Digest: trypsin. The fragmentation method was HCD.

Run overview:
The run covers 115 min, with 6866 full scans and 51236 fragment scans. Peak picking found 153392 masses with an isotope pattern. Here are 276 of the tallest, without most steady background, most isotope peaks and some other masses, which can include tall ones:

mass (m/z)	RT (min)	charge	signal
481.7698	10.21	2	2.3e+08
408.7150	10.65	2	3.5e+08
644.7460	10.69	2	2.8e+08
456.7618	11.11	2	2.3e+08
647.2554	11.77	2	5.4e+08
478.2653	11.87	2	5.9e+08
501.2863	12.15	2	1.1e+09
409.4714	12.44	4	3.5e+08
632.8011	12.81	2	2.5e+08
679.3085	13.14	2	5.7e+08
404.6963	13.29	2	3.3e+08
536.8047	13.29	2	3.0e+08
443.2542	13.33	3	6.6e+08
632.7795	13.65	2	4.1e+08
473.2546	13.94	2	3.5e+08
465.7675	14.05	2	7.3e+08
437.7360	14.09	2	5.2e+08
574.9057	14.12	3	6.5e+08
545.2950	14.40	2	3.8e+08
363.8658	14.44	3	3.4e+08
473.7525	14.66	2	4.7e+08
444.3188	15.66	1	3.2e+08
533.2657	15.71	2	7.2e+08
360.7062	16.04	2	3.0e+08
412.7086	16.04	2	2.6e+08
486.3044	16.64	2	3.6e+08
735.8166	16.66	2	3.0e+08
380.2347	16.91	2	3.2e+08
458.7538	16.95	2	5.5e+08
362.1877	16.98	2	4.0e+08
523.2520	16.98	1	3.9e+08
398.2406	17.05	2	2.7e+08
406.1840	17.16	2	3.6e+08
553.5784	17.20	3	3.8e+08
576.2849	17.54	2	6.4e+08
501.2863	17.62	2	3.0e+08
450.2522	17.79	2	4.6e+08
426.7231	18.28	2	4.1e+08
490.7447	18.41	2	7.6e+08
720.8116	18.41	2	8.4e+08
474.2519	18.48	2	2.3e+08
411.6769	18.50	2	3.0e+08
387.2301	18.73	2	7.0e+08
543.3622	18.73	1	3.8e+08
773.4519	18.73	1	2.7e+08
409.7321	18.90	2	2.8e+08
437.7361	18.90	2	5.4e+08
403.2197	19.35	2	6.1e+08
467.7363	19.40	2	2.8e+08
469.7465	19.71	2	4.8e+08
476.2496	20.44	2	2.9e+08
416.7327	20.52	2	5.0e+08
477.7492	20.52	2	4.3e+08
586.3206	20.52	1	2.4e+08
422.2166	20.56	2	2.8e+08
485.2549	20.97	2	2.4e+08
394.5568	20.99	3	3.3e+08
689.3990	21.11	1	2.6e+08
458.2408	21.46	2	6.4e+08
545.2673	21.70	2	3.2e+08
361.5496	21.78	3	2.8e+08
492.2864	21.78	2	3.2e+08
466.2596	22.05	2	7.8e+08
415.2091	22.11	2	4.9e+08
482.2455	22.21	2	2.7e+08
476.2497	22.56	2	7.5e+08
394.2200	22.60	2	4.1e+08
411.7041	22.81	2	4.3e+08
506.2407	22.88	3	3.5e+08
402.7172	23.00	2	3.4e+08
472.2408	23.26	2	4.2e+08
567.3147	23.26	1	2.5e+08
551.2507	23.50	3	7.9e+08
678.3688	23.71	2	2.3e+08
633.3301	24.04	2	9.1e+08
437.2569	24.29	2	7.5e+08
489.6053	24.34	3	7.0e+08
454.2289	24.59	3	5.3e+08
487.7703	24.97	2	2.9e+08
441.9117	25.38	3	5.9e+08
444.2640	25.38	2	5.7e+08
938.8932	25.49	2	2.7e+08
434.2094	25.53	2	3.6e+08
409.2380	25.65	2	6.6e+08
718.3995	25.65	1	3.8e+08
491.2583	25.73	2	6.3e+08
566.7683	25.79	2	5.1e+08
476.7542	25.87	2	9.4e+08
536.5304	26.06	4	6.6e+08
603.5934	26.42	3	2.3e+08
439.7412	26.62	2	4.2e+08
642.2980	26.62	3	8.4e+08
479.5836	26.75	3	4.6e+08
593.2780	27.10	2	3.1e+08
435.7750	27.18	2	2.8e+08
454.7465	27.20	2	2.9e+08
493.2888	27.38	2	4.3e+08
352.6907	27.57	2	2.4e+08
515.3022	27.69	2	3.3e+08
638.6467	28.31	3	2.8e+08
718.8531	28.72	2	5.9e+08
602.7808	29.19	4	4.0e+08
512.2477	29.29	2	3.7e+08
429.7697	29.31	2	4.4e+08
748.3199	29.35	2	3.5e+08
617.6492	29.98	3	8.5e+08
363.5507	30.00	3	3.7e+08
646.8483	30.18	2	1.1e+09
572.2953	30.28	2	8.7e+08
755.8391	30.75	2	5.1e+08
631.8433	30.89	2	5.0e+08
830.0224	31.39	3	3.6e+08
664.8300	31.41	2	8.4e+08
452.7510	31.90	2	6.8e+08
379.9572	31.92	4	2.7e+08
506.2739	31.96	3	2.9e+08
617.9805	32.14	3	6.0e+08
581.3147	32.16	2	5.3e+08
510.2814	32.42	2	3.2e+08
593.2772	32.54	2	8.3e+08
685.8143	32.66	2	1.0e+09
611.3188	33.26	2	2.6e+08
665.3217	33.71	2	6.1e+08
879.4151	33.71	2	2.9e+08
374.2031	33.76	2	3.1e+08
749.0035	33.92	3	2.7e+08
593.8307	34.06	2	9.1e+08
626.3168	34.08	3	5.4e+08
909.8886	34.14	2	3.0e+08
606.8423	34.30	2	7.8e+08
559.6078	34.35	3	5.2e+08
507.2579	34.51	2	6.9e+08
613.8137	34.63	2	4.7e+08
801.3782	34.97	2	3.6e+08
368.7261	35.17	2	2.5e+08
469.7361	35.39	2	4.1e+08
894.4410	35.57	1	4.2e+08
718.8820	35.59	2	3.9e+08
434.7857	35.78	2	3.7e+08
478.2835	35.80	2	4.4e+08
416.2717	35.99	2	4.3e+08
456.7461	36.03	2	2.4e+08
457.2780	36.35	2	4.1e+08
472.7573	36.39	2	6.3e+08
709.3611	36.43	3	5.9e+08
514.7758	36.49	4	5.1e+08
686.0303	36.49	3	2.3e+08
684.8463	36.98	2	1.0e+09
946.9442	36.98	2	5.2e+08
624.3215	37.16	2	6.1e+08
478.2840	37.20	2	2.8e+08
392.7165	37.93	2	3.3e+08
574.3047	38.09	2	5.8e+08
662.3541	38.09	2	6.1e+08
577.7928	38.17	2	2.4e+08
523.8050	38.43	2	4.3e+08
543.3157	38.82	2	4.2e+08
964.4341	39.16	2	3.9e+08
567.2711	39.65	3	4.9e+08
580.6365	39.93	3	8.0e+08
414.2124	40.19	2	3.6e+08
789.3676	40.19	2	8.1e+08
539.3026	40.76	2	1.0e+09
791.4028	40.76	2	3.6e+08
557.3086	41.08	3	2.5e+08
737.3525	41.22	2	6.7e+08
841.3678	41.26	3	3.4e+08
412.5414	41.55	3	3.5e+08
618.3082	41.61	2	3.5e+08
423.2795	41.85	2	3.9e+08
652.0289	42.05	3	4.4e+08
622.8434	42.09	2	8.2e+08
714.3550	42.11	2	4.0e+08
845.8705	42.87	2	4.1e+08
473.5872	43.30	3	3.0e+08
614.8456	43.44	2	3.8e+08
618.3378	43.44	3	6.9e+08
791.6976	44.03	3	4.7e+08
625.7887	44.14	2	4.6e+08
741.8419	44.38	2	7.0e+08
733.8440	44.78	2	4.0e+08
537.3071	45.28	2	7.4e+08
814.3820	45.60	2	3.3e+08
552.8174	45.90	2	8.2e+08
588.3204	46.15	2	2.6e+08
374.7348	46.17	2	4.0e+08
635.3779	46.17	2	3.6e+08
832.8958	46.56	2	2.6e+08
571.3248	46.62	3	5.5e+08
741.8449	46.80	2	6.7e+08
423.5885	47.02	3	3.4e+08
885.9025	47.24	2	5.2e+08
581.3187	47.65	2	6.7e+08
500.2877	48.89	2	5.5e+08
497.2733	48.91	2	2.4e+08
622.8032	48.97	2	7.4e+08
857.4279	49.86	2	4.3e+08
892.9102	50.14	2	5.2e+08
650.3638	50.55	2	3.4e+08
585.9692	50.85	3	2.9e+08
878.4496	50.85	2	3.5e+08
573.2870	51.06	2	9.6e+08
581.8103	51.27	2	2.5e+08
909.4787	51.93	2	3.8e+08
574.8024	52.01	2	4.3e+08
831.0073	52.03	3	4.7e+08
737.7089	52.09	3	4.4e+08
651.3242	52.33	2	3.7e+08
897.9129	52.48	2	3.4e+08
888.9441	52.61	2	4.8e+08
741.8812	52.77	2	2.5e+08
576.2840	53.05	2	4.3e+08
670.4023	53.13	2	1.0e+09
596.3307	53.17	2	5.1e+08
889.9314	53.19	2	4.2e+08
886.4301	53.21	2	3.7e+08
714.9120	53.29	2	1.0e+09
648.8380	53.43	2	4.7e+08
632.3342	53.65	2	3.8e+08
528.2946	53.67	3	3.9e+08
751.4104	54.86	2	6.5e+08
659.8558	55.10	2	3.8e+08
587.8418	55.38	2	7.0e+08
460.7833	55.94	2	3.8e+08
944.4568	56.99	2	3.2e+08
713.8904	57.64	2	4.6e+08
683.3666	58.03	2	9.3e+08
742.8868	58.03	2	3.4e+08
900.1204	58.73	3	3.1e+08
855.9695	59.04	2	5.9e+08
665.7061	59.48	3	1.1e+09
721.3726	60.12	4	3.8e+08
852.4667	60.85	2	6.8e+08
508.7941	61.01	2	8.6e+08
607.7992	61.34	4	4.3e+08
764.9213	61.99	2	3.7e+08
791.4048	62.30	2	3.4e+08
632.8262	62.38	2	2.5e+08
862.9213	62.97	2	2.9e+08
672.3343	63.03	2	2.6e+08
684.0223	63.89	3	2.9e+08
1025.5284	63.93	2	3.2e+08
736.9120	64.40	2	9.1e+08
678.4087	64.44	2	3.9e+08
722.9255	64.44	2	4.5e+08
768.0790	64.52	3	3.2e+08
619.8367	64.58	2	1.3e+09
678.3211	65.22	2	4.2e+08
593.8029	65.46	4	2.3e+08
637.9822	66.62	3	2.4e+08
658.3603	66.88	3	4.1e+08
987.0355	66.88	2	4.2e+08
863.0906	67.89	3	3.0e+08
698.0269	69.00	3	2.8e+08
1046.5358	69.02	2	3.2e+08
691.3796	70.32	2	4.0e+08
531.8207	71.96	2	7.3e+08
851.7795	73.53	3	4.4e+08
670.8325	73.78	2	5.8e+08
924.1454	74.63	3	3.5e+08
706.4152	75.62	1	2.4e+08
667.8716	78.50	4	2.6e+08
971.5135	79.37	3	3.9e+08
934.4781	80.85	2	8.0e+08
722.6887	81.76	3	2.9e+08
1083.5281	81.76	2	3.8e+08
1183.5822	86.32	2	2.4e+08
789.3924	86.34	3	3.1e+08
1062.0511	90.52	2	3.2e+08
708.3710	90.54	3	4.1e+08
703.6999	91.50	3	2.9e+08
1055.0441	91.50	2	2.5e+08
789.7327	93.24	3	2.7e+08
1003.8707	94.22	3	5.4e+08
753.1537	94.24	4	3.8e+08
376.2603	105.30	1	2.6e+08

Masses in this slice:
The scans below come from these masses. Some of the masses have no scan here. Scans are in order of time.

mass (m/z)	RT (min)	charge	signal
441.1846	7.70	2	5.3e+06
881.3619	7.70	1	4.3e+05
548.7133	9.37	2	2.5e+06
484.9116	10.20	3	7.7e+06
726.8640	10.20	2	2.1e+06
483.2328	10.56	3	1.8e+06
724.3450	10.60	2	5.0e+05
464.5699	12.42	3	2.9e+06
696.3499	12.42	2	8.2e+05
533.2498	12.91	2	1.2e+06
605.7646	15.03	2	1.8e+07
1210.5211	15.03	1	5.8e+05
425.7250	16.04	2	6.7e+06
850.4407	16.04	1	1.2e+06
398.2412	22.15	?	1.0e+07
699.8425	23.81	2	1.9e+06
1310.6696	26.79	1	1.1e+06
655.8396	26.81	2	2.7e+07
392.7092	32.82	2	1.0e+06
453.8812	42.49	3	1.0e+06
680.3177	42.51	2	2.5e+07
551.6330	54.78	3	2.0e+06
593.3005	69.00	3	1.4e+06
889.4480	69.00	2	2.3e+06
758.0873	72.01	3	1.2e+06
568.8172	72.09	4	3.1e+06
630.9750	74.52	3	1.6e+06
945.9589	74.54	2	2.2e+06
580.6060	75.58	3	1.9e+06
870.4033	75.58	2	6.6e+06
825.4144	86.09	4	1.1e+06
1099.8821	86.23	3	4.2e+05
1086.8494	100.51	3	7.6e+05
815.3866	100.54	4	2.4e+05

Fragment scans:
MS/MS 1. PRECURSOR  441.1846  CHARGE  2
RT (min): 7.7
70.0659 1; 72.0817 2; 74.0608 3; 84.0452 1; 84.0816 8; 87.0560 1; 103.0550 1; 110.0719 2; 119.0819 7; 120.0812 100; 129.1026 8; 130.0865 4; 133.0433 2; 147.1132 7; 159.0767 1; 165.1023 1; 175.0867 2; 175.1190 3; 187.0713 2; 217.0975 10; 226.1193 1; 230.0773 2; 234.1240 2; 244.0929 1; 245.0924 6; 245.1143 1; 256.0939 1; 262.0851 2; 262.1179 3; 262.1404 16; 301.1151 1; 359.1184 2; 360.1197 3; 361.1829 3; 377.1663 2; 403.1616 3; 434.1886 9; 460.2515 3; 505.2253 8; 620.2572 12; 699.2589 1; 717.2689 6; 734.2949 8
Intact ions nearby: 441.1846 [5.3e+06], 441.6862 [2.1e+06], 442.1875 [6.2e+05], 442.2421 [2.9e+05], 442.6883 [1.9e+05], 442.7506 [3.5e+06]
Ranking:
- FNDAGDDK - confident, 99%
Peaks accounted for: 84.0816 is immonium K-NH3, 87.0560 is immonium N, 120.0812 is immonium F, 129.1026 is y1-H2O, 130.0865 is y1-NH3, 147.1132 is y1, 159.0767 is internal DA-CO, 187.0713 is internal DA, 230.0773 is internal ND, 234.1240 is a2, 244.0929 is internal DAG, 245.0924 is b2-NH3, 245.1143 is y2-NH3, 262.1179 is b2, 262.1404 is y2, 301.1151 is internal NDA, 359.1184 is internal DAGD, 360.1197 is b3-NH3, 377.1663 is y3, 434.1886 is y4, 505.2253 is y5, 620.2572 is y6, 717.2689 is y7-NH3, 734.2949 is y7

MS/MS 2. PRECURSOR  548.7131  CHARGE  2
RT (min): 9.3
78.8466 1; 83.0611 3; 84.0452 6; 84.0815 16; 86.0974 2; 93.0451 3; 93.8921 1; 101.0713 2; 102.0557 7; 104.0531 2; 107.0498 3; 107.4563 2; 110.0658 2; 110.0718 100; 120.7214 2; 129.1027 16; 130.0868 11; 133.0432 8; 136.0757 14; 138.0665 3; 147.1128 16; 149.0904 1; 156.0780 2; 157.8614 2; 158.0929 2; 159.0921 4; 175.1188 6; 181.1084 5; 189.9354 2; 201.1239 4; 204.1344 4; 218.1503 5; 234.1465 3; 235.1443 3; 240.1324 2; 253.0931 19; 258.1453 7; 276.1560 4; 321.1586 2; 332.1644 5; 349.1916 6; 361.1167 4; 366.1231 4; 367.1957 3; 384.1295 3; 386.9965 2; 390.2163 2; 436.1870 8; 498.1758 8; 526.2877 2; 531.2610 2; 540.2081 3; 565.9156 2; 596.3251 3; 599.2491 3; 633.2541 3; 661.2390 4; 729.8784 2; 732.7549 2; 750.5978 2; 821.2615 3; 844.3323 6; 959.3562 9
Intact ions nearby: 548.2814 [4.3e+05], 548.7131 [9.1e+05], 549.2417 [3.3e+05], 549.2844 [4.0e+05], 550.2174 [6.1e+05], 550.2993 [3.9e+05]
Ranking:
- HDMNYC[Carbamidomethyl]EK - confident, 99%
Peaks accounted for: 84.0452 is immonium E-H2O, 84.0815 is immonium K-NH3, 102.0557 is immonium E, 104.0531 is immonium M, 110.0718 is immonium H, 129.1027 is y1-H2O, 130.0868 is y1-NH3, 133.0432 is immonium C(cam), 136.0757 is immonium Y, 147.1128 is y1, 253.0931 is b2, 258.1453 is y2-H2O, 276.1560 is y2, 361.1167 is internal DMN, 366.1231 is b3-H2O, 384.1295 is b3, 436.1870 is y3, 498.1758 is b4, 599.2491 is y4, 661.2390 is b5, 844.3323 is y6, 959.3562 is y7

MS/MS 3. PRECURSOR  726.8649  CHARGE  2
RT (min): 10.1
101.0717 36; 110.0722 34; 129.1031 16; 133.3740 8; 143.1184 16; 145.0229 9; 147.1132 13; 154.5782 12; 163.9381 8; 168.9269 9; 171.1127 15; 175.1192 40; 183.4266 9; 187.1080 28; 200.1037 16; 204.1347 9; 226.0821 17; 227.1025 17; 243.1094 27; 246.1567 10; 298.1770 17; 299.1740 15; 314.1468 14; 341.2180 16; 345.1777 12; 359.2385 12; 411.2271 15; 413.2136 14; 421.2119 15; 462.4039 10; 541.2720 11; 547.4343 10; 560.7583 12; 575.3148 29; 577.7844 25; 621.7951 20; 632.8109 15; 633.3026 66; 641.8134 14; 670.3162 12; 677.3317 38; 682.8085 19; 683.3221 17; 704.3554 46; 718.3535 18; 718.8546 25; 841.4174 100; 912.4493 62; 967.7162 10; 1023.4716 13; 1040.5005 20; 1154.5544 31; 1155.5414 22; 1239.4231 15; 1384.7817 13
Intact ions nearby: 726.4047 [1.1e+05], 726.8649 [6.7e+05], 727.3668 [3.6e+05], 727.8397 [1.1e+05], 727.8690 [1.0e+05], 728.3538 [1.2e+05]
Ranking:
- VAQNQAHESELAR - confident, 99%
Peaks accounted for: 101.0717 is immonium Q, 110.0722 is immonium H, 143.1184 is a2, 171.1127 is b2, 175.1192 is y1, 200.1037 is internal AQ, 243.1094 is internal QN, 246.1567 is y2, 299.1740 is b3, 314.1468 is internal AQN, 359.2385 is y3, 413.2136 is b4, 421.2119 is y7++, 541.2720 is b5, 575.3148 is y5, 577.7844 is y10++, 632.8109 is y11-H2O++, 633.3026 is y11-NH3++, 641.8134 is y11++, 677.3317 is y12++, 704.3554 is y6, 718.3535 is prec-NH3++, 718.8546 is prec-NH3++ 13C, 841.4174 is y7, 912.4493 is y8, 1023.4716 is y9-NH3, 1040.5005 is y9, 1154.5544 is y10

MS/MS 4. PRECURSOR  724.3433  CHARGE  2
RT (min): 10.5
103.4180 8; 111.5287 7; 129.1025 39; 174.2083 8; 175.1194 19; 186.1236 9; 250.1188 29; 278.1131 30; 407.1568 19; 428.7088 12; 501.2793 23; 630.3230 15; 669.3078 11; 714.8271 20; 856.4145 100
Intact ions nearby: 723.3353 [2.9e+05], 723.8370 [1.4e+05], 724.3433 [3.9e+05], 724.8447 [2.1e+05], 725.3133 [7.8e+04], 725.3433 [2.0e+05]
Ranking:
- NYEGKPEEPTQR - confident, 99%
Peaks accounted for: 175.1194 is y1, 186.1236 is internal GK, 250.1188 is a2, 278.1131 is b2, 407.1568 is b3, 428.7088 is y7++, 501.2793 is y4, 630.3230 is y5, 856.4145 is y7

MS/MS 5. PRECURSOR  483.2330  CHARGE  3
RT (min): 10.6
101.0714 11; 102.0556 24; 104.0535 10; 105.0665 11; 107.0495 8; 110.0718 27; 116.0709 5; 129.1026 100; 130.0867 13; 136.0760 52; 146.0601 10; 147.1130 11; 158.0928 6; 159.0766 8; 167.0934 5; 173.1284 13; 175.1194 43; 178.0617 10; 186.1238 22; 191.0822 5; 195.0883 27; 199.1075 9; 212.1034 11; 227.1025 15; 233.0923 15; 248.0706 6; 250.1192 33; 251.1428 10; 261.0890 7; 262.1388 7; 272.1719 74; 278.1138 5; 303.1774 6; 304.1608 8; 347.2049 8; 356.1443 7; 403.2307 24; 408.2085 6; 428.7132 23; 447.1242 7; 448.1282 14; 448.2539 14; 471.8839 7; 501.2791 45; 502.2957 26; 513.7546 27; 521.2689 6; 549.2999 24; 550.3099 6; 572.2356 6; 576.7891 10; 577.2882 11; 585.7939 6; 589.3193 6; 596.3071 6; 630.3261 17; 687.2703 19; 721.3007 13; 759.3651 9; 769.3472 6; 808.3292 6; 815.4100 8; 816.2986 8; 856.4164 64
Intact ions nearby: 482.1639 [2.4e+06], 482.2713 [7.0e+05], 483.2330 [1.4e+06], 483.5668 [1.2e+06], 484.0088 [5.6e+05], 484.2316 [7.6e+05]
Same neutral mass as scan 4, in a different charge state and at about the same time. Recurring here: that scan's b2, y1, y4, y5, y7 and y7++.
Ranking:
- NYEGKPEEPTQR - confident, 99%
Peaks accounted for: 101.0714 is immonium Q, 102.0556 is immonium E, 136.0760 is immonium Y, 158.0928 is y1-NH3, 175.1194 is y1, 250.1192 is a2, 251.1428 is y4++, 261.0890 is b2-NH3, 278.1138 is b2, 303.1774 is y2, 356.1443 is internal PEE, 428.7132 is y7++, 501.2791 is y4, 521.2689 is y9++, 576.7891 is y10-H2O++, 577.2882 is y10-H2O++ 13C, 585.7939 is y10++, 630.3261 is y5, 759.3651 is y6, 856.4164 is y7

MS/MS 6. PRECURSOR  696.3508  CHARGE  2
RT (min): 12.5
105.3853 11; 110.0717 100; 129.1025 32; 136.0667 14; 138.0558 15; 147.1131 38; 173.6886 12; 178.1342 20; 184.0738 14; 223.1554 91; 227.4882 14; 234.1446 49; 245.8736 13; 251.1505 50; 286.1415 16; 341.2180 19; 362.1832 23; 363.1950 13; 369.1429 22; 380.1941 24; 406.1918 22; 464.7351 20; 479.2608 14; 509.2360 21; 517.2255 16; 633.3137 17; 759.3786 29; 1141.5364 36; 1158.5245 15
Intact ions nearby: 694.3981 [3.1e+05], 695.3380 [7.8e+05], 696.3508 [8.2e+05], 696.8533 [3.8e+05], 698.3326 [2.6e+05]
Ranking:
- HIEEHLVQGDSK - confident, 99%
Peaks accounted for: 110.0717 is immonium H, 129.1025 is y1-H2O, 147.1131 is y1, 223.1554 is a2, 234.1446 is y2, 251.1505 is b2, 341.2180 is internal LVQ, 362.1832 is b3-H2O, 380.1941 is b3, 406.1918 is y4, 479.2608 is internal EHLV, 509.2360 is b4, 517.2255 is y5-NH3, 633.3137 is y6, 759.3786 is b6, 1141.5364 is y10

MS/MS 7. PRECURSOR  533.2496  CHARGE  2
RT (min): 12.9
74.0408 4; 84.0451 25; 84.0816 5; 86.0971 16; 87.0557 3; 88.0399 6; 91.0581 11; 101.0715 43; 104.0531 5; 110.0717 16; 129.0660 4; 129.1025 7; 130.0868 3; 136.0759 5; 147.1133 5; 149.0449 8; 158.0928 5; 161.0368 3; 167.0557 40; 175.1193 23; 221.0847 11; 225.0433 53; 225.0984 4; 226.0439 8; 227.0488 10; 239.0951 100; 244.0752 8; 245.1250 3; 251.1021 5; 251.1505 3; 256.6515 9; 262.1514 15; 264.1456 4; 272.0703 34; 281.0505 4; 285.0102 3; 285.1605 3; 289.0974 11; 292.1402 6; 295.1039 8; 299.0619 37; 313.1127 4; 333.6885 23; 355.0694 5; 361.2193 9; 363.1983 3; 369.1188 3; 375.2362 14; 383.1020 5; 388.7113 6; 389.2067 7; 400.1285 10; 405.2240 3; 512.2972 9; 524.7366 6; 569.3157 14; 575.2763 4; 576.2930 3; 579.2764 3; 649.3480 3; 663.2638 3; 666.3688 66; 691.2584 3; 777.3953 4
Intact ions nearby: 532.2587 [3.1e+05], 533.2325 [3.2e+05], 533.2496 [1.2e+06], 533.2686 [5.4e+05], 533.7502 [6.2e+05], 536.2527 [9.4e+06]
Ranking:
- C[Carbamidomethyl]QQ[Ammonia-loss]PGHISR - likely, 75%
Peaks accounted for: 84.0451 is immonium Q-NH3, 86.0971 is immonium L/I, 101.0715 is immonium Q, 110.0717 is immonium H, 158.0928 is y1-NH3, 175.1193 is y1, 245.1250 is y2-NH3, 256.6515 is y4++, 262.1514 is y2, 272.0703 is b2-NH3, 285.1605 is y5++, 289.0974 is b2, 292.1402 is internal PGH, 333.6885 is y6++, 375.2362 is y3, 383.1020 is b3-NH3, 389.2067 is y7++, 400.1285 is b3, 405.2240 is internal PGHI, 512.2972 is y4, 524.7366 is prec-NH3++, 569.3157 is y5, 649.3480 is y6-NH3, 663.2638 is a6, 666.3688 is y6, 691.2584 is b6, 777.3953 is y7

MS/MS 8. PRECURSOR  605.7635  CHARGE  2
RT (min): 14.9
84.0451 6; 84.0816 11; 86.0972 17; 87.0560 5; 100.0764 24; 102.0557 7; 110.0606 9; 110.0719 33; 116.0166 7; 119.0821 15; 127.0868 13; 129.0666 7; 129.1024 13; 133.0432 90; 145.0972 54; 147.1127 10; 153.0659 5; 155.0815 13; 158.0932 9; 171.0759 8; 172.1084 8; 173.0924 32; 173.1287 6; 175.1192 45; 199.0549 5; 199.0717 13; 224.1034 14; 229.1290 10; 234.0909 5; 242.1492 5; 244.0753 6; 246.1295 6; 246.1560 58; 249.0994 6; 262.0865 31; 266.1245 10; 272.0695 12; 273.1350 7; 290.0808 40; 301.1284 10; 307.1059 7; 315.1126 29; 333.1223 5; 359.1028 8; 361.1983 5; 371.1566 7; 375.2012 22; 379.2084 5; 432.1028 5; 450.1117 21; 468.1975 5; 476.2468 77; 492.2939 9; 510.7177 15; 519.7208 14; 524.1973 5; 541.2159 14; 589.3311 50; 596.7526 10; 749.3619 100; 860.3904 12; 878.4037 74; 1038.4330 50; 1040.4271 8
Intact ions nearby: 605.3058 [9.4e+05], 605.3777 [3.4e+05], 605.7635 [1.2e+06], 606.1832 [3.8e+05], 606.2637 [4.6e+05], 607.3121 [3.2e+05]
Ranking:
- ATC[Carbamidomethyl]EC[Carbamidomethyl]ITEAR - confident, 99%
Peaks accounted for: 84.0451 is immonium E-H2O, 86.0972 is immonium L/I, 102.0557 is immonium E, 133.0432 is immonium C(cam), 145.0972 is a2, 155.0815 is b2-H2O, 158.0932 is y1-NH3, 173.0924 is b2, 175.1192 is y1, 229.1290 is y2-NH3, 234.0909 is internal TC[Carbamidomethyl]-CO, 244.0753 is internal TC[Carbamidomethyl]-H2O, 246.1560 is y2, 262.0865 is internal TC[Carbamidomethyl], 272.0695 is internal C[Carbamidomethyl]E-H2O, 290.0808 is internal C[Carbamidomethyl]E, 315.1126 is b3-H2O, 333.1223 is b3, 375.2012 is y3, 432.1028 is internal C[Carbamidomethyl]EC[Carbamidomethyl]-H2O, 450.1117 is internal C[Carbamidomethyl]EC[Carbamidomethyl], 476.2468 is y4, 510.7177 is y8-H2O++, 519.7208 is y8++, 589.3311 is y5, 596.7526 is prec-H2O++, 749.3619 is y6, 860.3904 is y7-H2O, 878.4037 is y7, 1038.4330 is y8

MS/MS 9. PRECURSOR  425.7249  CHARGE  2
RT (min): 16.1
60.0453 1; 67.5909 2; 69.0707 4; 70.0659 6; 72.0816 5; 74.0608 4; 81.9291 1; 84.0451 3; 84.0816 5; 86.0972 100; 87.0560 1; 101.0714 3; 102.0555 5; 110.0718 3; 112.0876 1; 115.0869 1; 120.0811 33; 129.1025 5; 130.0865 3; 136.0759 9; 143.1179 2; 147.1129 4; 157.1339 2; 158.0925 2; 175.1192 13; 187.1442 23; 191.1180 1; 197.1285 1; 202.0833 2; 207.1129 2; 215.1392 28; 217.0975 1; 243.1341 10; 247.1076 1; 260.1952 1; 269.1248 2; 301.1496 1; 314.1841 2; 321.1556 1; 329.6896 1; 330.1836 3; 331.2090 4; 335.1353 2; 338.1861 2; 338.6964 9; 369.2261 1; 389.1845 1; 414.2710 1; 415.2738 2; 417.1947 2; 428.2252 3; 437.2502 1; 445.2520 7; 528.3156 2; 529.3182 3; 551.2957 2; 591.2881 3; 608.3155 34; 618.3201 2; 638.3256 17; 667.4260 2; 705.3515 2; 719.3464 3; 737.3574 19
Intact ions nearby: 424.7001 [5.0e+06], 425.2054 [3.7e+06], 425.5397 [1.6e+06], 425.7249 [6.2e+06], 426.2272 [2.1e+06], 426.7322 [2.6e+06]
Ranking:
- IEYNGVR - confident, 99%
Peaks accounted for: 72.0816 is immonium V, 84.0451 is immonium E-H2O, 86.0972 is immonium L/I, 87.0560 is immonium N, 102.0555 is immonium E, 112.0876 is immonium R-NH3, 136.0759 is immonium Y, 158.0925 is y1-NH3, 175.1192 is y1, 215.1392 is a2, 243.1341 is b2, 314.1841 is y3-NH3, 331.2090 is y3, 335.1353 is internal YNG, 428.2252 is y4-NH3, 445.2520 is y4, 591.2881 is y5-NH3, 608.3155 is y5, 719.3464 is y6-H2O, 737.3574 is y6

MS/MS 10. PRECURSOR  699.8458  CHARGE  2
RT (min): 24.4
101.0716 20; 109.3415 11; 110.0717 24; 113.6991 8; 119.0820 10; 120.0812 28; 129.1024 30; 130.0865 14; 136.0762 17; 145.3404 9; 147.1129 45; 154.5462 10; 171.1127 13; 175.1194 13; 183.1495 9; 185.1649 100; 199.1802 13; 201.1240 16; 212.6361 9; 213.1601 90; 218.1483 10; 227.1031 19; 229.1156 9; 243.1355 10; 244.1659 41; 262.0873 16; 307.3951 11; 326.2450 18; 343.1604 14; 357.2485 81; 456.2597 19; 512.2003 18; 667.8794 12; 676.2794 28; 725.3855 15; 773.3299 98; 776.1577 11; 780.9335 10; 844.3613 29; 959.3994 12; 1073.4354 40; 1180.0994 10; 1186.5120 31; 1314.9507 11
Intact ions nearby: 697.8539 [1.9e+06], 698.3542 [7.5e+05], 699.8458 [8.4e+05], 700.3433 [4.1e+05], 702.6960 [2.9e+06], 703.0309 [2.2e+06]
Ranking:
- VIIGGDAPPSDDDK - confident, 99%
Peaks accounted for: 129.1024 is y1-H2O, 130.0865 is y1-NH3, 147.1129 is y1, 171.1127 is internal IG, 185.1649 is a2, 213.1601 is b2, 326.2450 is b3, 343.1604 is internal IGGD, 512.2003 is internal PPSDD, 676.2794 is y6, 773.3299 is y7, 844.3613 is y8, 959.3994 is y9, 1073.4354 is y11, 1186.5120 is y12

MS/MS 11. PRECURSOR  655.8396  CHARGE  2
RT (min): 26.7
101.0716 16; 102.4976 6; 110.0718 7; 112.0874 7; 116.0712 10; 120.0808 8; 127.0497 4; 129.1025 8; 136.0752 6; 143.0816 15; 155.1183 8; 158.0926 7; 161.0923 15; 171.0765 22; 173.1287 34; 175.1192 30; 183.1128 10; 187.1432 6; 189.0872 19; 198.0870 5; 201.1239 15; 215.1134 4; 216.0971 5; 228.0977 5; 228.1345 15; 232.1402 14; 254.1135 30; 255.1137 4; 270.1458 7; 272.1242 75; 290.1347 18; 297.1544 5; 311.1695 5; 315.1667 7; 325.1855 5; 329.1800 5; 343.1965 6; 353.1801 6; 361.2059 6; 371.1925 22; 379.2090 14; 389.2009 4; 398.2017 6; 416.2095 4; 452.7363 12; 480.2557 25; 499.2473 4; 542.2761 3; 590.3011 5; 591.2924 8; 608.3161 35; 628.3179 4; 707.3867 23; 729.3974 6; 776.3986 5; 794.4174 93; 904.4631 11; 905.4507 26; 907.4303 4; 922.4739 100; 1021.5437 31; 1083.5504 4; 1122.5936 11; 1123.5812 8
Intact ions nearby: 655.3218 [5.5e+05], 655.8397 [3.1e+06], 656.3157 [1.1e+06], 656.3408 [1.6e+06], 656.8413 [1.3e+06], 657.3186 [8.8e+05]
Ranking:
- TSTVQSVQTFGR - confident, 99%
Peaks accounted for: 101.0716 is immonium Q, 112.0874 is immonium R-NH3, 120.0808 is immonium F, 158.0926 is y1-NH3, 161.0923 is a2, 171.0765 is b2-H2O, 173.1287 is internal TV-CO, 175.1192 is y1, 183.1128 is internal TV-H2O, 189.0872 is b2, 198.0870 is internal QS-H2O, 201.1239 is internal TV, 215.1134 is y2-NH3, 216.0971 is internal QS, 228.1345 is internal VQ, 232.1402 is y2, 272.1242 is b3-H2O, 290.1347 is b3, 297.1544 is internal VQS-H2O, 311.1695 is internal TVQ-H2O, 315.1667 is internal VQS, 329.1800 is internal TVQ, 361.2059 is a4, 371.1925 is b4-H2O, 379.2090 is y3, 389.2009 is b4, 452.7363 is y8-H2O++, 480.2557 is y4, 499.2473 is b5-H2O, 590.3011 is y5-H2O, 591.2924 is y5-NH3, 608.3161 is y5, 707.3867 is y6, 776.3986 is y7-H2O, 794.4174 is y7, 904.4631 is y8-H2O, 905.4507 is y8-NH3, 922.4739 is y8, 1021.5437 is y9, 1122.5936 is y10

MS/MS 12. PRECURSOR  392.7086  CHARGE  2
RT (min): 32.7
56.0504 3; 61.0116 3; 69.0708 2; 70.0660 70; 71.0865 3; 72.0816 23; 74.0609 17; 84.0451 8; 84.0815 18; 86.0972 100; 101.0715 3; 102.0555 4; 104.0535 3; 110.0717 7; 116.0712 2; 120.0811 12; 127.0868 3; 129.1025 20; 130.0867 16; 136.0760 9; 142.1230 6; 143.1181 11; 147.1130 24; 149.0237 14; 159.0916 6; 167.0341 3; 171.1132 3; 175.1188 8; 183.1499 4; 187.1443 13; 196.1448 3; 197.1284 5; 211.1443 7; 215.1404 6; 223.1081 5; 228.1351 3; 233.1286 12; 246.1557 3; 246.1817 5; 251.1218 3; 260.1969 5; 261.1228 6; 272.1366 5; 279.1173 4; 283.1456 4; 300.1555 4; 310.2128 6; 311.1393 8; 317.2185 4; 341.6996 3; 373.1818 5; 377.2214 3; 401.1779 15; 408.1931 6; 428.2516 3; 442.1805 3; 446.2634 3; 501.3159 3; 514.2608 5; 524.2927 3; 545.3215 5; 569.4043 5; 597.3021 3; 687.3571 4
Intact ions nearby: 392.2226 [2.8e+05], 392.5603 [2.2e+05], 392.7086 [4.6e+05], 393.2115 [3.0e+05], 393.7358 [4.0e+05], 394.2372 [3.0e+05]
Ranking: none found

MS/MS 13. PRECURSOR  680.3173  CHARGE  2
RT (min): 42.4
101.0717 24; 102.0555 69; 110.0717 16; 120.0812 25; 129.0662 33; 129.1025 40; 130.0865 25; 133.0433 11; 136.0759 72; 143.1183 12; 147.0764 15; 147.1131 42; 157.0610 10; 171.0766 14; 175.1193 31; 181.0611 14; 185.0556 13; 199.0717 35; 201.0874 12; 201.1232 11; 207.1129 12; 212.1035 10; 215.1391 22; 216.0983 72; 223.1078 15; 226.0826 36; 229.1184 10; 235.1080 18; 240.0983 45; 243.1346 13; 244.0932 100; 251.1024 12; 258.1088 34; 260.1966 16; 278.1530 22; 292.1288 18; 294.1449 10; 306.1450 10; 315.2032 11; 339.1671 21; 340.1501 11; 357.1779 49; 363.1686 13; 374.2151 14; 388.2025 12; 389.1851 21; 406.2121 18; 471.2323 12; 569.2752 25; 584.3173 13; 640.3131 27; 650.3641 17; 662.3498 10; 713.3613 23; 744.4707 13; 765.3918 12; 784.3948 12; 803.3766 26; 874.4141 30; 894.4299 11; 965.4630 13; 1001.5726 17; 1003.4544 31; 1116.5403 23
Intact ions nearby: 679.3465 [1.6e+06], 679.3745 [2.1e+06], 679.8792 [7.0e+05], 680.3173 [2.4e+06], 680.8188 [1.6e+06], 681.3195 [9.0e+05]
Ranking:
- NELEAYAYQMK - confident, 99%
Peaks accounted for: 101.0717 is immonium Q, 102.0555 is immonium E, 129.1025 is y1-H2O, 130.0865 is y1-NH3, 136.0759 is immonium Y, 147.1131 is y1, 201.0874 is internal EA, 207.1129 is internal AY-CO, 215.1391 is internal EL-CO, 216.0983 is a2, 226.0826 is b2-H2O, 235.1080 is internal AY, 243.1346 is internal EL, 244.0932 is b2, 278.1530 is y2, 292.1288 is internal YQ, 306.1450 is internal AYA, 339.1671 is b3-H2O, 340.1501 is b3-NH3, 357.1779 is b3, 363.1686 is internal AYQ, 388.2025 is y3-H2O, 389.1851 is y3-NH3, 406.2121 is y3, 569.2752 is y4, 640.3131 is y5, 803.3766 is y6, 874.4141 is y7, 1003.4544 is y8, 1116.5403 is y9

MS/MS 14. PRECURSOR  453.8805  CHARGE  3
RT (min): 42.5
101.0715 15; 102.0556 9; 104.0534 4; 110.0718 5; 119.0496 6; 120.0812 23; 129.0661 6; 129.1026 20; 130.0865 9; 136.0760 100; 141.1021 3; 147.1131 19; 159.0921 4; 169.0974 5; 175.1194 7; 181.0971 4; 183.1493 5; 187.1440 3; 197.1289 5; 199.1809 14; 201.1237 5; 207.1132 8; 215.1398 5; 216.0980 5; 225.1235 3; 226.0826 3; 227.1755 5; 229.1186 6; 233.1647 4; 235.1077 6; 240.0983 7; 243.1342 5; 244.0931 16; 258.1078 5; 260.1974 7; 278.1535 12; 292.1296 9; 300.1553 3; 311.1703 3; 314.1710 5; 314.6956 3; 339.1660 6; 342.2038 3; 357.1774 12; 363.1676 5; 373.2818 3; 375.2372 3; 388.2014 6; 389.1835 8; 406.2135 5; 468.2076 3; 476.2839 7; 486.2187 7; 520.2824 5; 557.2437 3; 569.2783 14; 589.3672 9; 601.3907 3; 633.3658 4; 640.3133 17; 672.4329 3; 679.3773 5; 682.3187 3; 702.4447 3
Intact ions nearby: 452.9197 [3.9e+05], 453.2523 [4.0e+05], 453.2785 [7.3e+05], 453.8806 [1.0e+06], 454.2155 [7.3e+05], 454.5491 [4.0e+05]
The same neutral mass as scan 13, at another charge and at about the same time. Recurring here: scan 13's b2, b3, y1, y2, y3, y4 and y5.
Ranking:
- NELEAYAYQMK - confident, 99%
Peaks accounted for: 101.0715 is immonium Q, 102.0556 is immonium E, 104.0534 is immonium M, 129.1026 is y1-H2O, 130.0865 is y1-NH3, 136.0760 is immonium Y, 147.1131 is y1, 207.1132 is internal AY-CO, 215.1398 is internal EL-CO, 216.0980 is a2, 225.1235 is internal EL-H2O, 226.0826 is b2-H2O, 235.1077 is internal AY, 243.1342 is internal EL, 244.0931 is b2, 278.1535 is y2, 292.1296 is internal YQ, 314.1710 is internal LEA, 339.1660 is b3-H2O, 357.1774 is b3, 363.1676 is internal AYQ, 388.2014 is y3-H2O, 389.1835 is y3-NH3, 406.2135 is y3, 468.2076 is b4-H2O, 486.2187 is b4, 569.2783 is y4, 640.3133 is y5

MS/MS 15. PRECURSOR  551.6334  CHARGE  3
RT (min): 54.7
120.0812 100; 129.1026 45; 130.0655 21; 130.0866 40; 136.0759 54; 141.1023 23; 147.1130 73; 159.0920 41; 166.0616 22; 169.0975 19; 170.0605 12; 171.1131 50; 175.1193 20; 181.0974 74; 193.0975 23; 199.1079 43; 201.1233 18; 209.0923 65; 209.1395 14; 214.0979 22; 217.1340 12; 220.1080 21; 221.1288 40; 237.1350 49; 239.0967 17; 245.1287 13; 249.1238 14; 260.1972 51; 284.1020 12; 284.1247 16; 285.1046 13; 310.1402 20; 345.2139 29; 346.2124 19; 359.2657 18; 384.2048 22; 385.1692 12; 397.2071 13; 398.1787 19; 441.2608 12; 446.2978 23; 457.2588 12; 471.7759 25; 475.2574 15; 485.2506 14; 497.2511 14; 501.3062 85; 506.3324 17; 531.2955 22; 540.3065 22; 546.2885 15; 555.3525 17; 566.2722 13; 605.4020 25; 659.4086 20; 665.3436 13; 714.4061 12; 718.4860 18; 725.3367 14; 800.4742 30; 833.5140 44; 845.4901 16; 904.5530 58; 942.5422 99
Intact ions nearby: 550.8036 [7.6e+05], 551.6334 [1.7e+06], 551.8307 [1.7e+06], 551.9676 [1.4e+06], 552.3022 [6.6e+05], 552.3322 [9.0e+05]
Ranking:
- EPTFVHPWNVSVLK - confident, 99%
Peaks accounted for: 120.0812 is immonium F, 129.1026 is y1-H2O, 130.0866 is y1-NH3, 147.1130 is y1, 159.0920 is immonium W, 199.1079 is a2, 209.0923 is b2-H2O, 260.1972 is y2, 310.1402 is b3-H2O, 359.2657 is y3, 384.2048 is internal FVH, 446.2978 is y4, 471.7759 is y8++, 485.2506 is internal TFVH, 497.2511 is internal PWNV, 531.2955 is y9-H2O++, 540.3065 is y9++, 659.4086 is y6, 845.4901 is y7, 942.5422 is y8
Probable co-eluting peptide: TPADIVFVIK (2+, m/z 551.83): 385.1692 is b4, 506.3324 is y4, 605.4020 is y5, 718.4860 is y6, 833.5140 is y7, 904.5530 is y8

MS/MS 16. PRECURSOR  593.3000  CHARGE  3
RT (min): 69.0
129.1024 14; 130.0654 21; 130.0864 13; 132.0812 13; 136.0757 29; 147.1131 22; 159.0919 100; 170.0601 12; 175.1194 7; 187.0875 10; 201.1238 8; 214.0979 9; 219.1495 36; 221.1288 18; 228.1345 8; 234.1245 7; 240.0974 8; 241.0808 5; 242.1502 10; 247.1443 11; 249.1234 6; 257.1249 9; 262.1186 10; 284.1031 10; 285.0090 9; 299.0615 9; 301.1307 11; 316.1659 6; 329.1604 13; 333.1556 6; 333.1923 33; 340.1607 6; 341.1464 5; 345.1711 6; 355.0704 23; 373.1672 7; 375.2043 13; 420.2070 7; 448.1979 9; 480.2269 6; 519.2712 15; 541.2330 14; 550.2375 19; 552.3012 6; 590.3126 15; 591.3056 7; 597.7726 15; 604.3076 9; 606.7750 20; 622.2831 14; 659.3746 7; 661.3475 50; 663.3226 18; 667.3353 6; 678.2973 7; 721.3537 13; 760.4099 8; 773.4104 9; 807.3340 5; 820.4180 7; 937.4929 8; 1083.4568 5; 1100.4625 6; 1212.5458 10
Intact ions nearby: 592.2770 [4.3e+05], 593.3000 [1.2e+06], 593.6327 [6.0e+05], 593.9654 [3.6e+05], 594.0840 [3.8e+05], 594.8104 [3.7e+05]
Ranking:
- FVQQTWNNVAAWWK - confident, 99%
Peaks accounted for: 129.1024 is y1-H2O, 130.0864 is y1-NH3, 147.1131 is y1, 159.0919 is immonium W, 219.1495 is a2, 242.1502 is internal VAA, 247.1443 is b2, 316.1659 is y2-NH3, 329.1604 is internal AAW, 333.1923 is y2, 375.2043 is b3, 519.2712 is y3, 590.3126 is y4, 604.3076 is b5, 661.3475 is y5, 760.4099 is y6

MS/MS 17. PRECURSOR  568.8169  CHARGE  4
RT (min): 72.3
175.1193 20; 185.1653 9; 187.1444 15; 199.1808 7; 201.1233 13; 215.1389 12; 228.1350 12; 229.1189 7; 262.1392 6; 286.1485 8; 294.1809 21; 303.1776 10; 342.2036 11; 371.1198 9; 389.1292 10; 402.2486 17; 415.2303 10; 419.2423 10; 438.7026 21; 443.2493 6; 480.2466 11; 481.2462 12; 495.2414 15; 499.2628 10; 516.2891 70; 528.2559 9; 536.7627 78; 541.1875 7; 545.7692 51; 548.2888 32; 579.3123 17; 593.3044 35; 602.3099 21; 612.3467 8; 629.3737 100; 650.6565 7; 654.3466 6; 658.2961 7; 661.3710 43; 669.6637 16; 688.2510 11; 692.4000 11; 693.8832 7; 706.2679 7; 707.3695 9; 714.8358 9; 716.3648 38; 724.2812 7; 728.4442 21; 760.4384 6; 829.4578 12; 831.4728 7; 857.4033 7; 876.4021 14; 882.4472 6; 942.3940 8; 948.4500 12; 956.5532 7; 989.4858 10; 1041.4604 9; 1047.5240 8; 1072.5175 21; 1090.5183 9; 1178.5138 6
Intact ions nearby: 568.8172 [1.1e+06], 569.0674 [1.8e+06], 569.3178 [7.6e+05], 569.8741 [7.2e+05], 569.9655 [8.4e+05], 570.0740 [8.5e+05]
Ranking:
- TSLHHANDLTLIDLVLNVQR - confident, 99%
Peaks accounted for: 175.1193 is y1, 187.1444 is internal LT-CO, 201.1233 is internal SL, 215.1389 is internal LT, 228.1350 is internal LN, 229.1189 is internal DL, 286.1485 is y2-NH3, 303.1776 is y2, 342.2036 is internal LID, 402.2486 is y3, 438.7026 is b8++, 443.2493 is internal DLTL, 495.2414 is b9++, 499.2628 is y4-NH3, 516.2891 is y4, 536.7627 is b10-H2O++, 545.7692 is b10++, 593.3044 is b11-H2O++, 602.3099 is b11++, 612.3467 is y5-NH3, 629.3737 is y5, 716.3648 is b13++, 728.4442 is y6, 876.4021 is b8, 956.5532 is y8, 989.4858 is b9, 1072.5175 is b10-H2O

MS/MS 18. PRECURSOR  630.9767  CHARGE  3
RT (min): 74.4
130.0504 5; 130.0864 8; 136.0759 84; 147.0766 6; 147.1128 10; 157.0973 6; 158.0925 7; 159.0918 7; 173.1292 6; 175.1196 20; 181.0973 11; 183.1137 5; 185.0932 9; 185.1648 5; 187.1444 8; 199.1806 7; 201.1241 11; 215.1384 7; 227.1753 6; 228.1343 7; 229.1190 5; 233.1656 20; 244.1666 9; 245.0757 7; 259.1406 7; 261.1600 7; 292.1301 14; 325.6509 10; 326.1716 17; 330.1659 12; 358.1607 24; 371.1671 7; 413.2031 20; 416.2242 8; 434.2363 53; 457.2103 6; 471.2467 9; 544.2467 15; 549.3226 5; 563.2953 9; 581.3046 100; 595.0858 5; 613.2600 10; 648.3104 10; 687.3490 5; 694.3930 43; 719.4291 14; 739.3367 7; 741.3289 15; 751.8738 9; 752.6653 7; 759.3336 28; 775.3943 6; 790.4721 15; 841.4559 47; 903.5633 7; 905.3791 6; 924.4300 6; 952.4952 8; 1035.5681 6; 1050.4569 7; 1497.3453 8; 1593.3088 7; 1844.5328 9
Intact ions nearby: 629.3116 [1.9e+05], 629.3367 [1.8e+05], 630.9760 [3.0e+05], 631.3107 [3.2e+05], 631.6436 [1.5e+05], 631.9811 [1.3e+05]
Ranking:
- SPLDMSQYQFLFGTTR - confident, 99%
Peaks accounted for: 136.0759 is immonium Y, 157.0973 is a2, 158.0925 is y1-NH3, 175.1196 is y1, 185.0932 is b2, 201.1241 is internal LD-CO, 229.1190 is internal LD, 233.1656 is internal FL-CO, 259.1406 is y2-NH3, 261.1600 is internal FL, 292.1301 is internal QY, 326.1716 is internal PLD, 413.2031 is b4, 416.2242 is y4-H2O, 434.2363 is y4, 457.2103 is internal PLDM, 544.2467 is b5, 563.2953 is y5-H2O, 581.3046 is y5, 613.2600 is b6-H2O, 694.3930 is y6, 741.3289 is b7-H2O, 759.3336 is b7, 841.4559 is y7, 905.3791 is b8-NH3, 952.4952 is y8-NH3, 1050.4569 is b9

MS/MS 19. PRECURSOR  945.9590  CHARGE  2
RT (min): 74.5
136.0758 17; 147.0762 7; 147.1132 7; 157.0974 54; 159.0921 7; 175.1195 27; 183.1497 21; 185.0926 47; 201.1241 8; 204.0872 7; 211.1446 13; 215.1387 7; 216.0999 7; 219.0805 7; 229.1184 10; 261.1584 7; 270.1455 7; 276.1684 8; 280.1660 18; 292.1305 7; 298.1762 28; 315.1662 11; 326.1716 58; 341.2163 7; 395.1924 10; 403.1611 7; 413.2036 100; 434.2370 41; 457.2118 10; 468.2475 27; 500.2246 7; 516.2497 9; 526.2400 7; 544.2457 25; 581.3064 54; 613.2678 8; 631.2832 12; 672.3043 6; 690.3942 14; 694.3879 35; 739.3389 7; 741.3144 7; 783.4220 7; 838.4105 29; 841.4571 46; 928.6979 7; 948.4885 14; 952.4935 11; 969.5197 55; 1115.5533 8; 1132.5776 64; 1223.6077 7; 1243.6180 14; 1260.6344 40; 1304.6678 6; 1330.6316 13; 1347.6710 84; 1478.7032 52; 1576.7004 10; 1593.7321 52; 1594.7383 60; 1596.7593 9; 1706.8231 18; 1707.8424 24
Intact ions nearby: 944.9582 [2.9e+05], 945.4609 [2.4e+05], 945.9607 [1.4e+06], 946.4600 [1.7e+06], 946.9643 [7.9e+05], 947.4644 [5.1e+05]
Same neutral mass as scan 18, at another charge and at about the same time. Recurring here: that scan's b2, b4, b5, y1, y4, y5, y6 and y7.
Ranking:
- SPLDMSQYQFLFGTTR - confident, 99%
Peaks accounted for: 136.0758 is immonium Y, 157.0974 is a2, 175.1195 is y1, 183.1497 is internal PL-CO, 185.0926 is b2, 201.1241 is internal LD-CO, 211.1446 is internal PL, 216.0999 is internal SQ, 219.0805 is internal MS, 229.1184 is internal LD, 261.1584 is internal FL, 276.1684 is y2, 280.1660 is b3-H2O, 292.1305 is internal QY, 298.1762 is b3, 326.1716 is internal PLD, 395.1924 is b4-H2O, 413.2036 is b4, 434.2370 is y4, 457.2118 is internal PLDM, 516.2497 is a5, 526.2400 is b5-H2O, 544.2457 is b5, 581.3064 is y5, 613.2678 is b6-H2O, 631.2832 is b6, 672.3043 is internal PLDMSQ, 694.3879 is y6, 741.3144 is b7-H2O, 841.4571 is y7, 952.4935 is y8-NH3, 969.5197 is y8, 1115.5533 is y9-NH3, 1132.5776 is y9, 1243.6180 is y10-NH3, 1260.6344 is y10, 1330.6316 is y11-NH3, 1347.6710 is y11, 1478.7032 is y12, 1576.7004 is y13-NH3, 1593.7321 is y13, 1594.7383 is y13 13C, 1706.8231 is y14

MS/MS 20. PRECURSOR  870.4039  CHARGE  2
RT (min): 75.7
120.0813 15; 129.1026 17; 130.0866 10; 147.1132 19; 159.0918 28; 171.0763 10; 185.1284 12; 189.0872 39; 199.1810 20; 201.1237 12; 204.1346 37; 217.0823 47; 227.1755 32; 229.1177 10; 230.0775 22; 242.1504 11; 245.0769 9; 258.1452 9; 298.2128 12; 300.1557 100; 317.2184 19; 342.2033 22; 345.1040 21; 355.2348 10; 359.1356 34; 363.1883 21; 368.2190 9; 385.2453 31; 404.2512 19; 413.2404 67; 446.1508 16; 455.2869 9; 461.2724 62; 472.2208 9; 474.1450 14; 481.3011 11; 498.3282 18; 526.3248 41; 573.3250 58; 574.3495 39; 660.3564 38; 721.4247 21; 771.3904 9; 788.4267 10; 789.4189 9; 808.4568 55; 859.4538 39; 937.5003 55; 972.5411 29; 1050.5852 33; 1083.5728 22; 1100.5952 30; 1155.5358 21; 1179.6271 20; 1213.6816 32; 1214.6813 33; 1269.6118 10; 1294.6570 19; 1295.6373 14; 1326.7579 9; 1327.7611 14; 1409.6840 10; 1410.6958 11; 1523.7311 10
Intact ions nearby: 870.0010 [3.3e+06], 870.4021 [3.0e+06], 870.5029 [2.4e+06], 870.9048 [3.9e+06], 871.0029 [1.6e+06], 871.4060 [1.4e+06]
Ranking:
- SENDDELESFLGSLGK - confident, 99%
Peaks accounted for: 120.0813 is immonium F, 129.1026 is y1-H2O, 130.0866 is y1-NH3, 147.1132 is y1, 189.0872 is a2, 204.1346 is y2, 217.0823 is b2, 258.1452 is internal LGS, 317.2184 is y3, 345.1040 is internal NDD, 404.2512 is y4, 446.1508 is b4, 461.2724 is y5, 474.1450 is internal ENDD, 721.4247 is y7, 808.4568 is y8, 937.5003 is y9, 1050.5852 is y10, 1179.6271 is y11, 1294.6570 is y12, 1409.6840 is y13, 1410.6958 is y13 13C, 1523.7311 is y14

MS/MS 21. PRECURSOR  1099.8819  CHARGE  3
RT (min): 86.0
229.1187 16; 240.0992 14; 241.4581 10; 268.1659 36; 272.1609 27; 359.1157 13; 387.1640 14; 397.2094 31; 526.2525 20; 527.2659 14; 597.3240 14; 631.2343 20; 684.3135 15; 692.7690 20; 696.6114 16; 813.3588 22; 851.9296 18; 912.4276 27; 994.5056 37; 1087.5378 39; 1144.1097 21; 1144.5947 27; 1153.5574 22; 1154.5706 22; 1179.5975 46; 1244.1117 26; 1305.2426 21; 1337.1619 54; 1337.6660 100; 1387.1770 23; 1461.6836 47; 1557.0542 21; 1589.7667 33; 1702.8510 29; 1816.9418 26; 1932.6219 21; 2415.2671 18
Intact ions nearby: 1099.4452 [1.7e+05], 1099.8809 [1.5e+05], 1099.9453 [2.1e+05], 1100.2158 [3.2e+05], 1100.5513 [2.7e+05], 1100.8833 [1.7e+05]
Ranking:
- LDEPAVWEALGETALLQGNHQIVEMSYQR - confident, 99%
Peaks accounted for: 229.1187 is b2, 268.1659 is internal PAV, 387.1640 is internal WEA, 397.2094 is internal EPAV, 526.2525 is b5, 684.3135 is y5, 813.3588 is y6, 851.9296 is y14++, 912.4276 is y7, 994.5056 is y17++, 1087.5378 is y19++, 1153.5574 is y9, 1154.5706 is y9 13C, 1179.5975 is y21++, 1244.1117 is y22++, 1337.1619 is y23++, 1337.6660 is y23++ 13C, 1461.6836 is y12, 1589.7667 is y13, 1702.8510 is y14

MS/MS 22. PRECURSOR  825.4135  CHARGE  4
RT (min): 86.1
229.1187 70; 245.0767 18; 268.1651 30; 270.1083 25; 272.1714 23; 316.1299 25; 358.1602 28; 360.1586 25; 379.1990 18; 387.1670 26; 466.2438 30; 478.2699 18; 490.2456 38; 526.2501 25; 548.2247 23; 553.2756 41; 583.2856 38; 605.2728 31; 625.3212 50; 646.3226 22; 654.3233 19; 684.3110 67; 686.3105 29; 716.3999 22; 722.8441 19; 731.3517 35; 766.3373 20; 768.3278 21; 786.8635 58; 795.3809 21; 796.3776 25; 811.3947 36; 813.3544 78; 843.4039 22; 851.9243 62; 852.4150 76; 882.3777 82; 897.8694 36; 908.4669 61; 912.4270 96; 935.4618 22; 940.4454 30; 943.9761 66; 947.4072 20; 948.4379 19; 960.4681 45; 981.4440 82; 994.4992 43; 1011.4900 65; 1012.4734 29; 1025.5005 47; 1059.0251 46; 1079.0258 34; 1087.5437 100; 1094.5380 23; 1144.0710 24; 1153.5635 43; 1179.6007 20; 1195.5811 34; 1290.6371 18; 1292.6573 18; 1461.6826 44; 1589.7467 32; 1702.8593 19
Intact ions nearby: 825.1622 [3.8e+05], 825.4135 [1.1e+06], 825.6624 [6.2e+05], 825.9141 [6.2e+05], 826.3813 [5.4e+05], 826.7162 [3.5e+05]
Ranking:
- LDEPAVWEALGETALLQGNHQIVEMSYQR at M+1 - confident, 99%
Peaks accounted for: 229.1187 is b2, 245.0767 is internal DE, 268.1651 is internal PAV, 316.1299 is internal WE, 358.1602 is b3, 360.1586 is internal VEM, 387.1670 is internal WEA, 466.2438 is y3, 526.2501 is b5, 553.2756 is y4, 583.2856 is internal PAVWE, 625.3212 is b6, 654.3233 is internal PAVWEA, 684.3110 is y5, 722.8441 is y12-NH3++, 731.3517 is y12++, 786.8635 is y13-NH3++, 795.3809 is y13++, 811.3947 is b7, 813.3544 is y6, 843.4039 is y14-NH3++, 851.9243 is y14++, 908.4669 is y15++, 912.4270 is y7, 935.4618 is y16-NH3++, 940.4454 is b8, 943.9761 is y16++, 994.4992 is y17++, 1011.4900 is b9, 1025.5005 is y8, 1059.0251 is y18++, 1079.0258 is y19-NH3++, 1087.5437 is y19++, 1144.0710 is y20++, 1153.5635 is y9, 1179.6007 is y21++, 1290.6371 is y10, 1461.6826 is y12, 1589.7467 is y13, 1702.8593 is y14

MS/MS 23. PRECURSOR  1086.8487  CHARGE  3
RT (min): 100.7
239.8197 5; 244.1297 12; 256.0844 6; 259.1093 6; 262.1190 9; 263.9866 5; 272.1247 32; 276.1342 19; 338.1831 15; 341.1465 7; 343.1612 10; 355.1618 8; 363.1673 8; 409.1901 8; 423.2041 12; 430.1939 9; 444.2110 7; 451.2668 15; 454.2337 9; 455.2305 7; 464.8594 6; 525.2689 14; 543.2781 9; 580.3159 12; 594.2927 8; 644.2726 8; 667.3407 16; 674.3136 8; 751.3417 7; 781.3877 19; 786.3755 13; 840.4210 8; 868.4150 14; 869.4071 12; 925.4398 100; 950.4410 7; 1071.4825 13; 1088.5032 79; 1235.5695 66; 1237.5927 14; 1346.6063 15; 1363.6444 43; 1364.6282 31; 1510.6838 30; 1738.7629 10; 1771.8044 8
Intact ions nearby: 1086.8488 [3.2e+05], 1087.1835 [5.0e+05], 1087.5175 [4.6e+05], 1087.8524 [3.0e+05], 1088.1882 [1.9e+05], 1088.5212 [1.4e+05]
Ranking:
- DGVASLNEGTLESLTNFFQFYGSNSELYR - confident, 99%
Peaks accounted for: 244.1297 is a3, 262.1190 is internal NF, 272.1247 is b3, 276.1342 is internal FQ, 338.1831 is y2, 343.1612 is b4, 363.1673 is internal TNF, 409.1901 is internal NFF, 423.2041 is internal FFQ, 430.1939 is b5, 444.2110 is internal SLNE, 451.2668 is y3, 525.2689 is b6-H2O, 543.2781 is b6, 580.3159 is y4, 667.3407 is y5, 781.3877 is y6, 868.4150 is y7, 925.4398 is y8, 1071.4825 is y9-NH3, 1088.5032 is y9, 1235.5695 is y10, 1346.6063 is y11-NH3, 1510.6838 is y12, 1771.8044 is y14

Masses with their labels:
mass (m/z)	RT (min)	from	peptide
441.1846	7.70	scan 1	FNDAGDDK
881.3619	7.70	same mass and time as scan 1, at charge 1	FNDAGDDK
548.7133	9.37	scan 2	HDMNYC[Carbamidomethyl]EK
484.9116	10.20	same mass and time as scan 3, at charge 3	VAQNQAHESELAR
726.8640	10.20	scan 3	VAQNQAHESELAR
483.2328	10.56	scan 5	NYEGKPEEPTQR
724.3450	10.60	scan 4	NYEGKPEEPTQR
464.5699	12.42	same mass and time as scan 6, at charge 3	HIEEHLVQGDSK
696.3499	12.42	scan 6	HIEEHLVQGDSK
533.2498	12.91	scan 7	C[Carbamidomethyl]QQ[Ammonia-loss]PGHISR (uncertain)
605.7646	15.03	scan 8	ATC[Carbamidomethyl]EC[Carbamidomethyl]ITEAR
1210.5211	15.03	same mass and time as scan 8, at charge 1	ATC[Carbamidomethyl]EC[Carbamidomethyl]ITEAR
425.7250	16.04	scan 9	IEYNGVR
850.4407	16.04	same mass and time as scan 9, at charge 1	IEYNGVR
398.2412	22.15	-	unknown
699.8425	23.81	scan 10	VIIGGDAPPSDDDK
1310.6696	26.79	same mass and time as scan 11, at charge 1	TSTVQSVQTFGR
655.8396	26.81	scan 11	TSTVQSVQTFGR
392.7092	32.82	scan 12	unknown
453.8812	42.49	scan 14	NELEAYAYQMK
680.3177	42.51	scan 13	NELEAYAYQMK
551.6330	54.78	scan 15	EPTFVHPWNVSVLK
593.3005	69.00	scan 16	FVQQTWNNVAAWWK
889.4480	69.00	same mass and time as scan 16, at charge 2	FVQQTWNNVAAWWK
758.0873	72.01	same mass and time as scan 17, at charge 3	TSLHHANDLTLIDLVLNVQR
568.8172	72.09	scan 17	TSLHHANDLTLIDLVLNVQR
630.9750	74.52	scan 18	SPLDMSQYQFLFGTTR
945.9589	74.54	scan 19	SPLDMSQYQFLFGTTR
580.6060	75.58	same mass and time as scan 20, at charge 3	SENDDELESFLGSLGK
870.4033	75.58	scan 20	SENDDELESFLGSLGK
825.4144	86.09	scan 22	LDEPAVWEALGETALLQGNHQIVEMSYQR at M+1
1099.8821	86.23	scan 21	LDEPAVWEALGETALLQGNHQIVEMSYQR
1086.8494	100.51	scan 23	DGVASLNEGTLESLTNFFQFYGSNSELYR
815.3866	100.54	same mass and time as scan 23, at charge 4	DGVASLNEGTLESLTNFFQFYGSNSELYR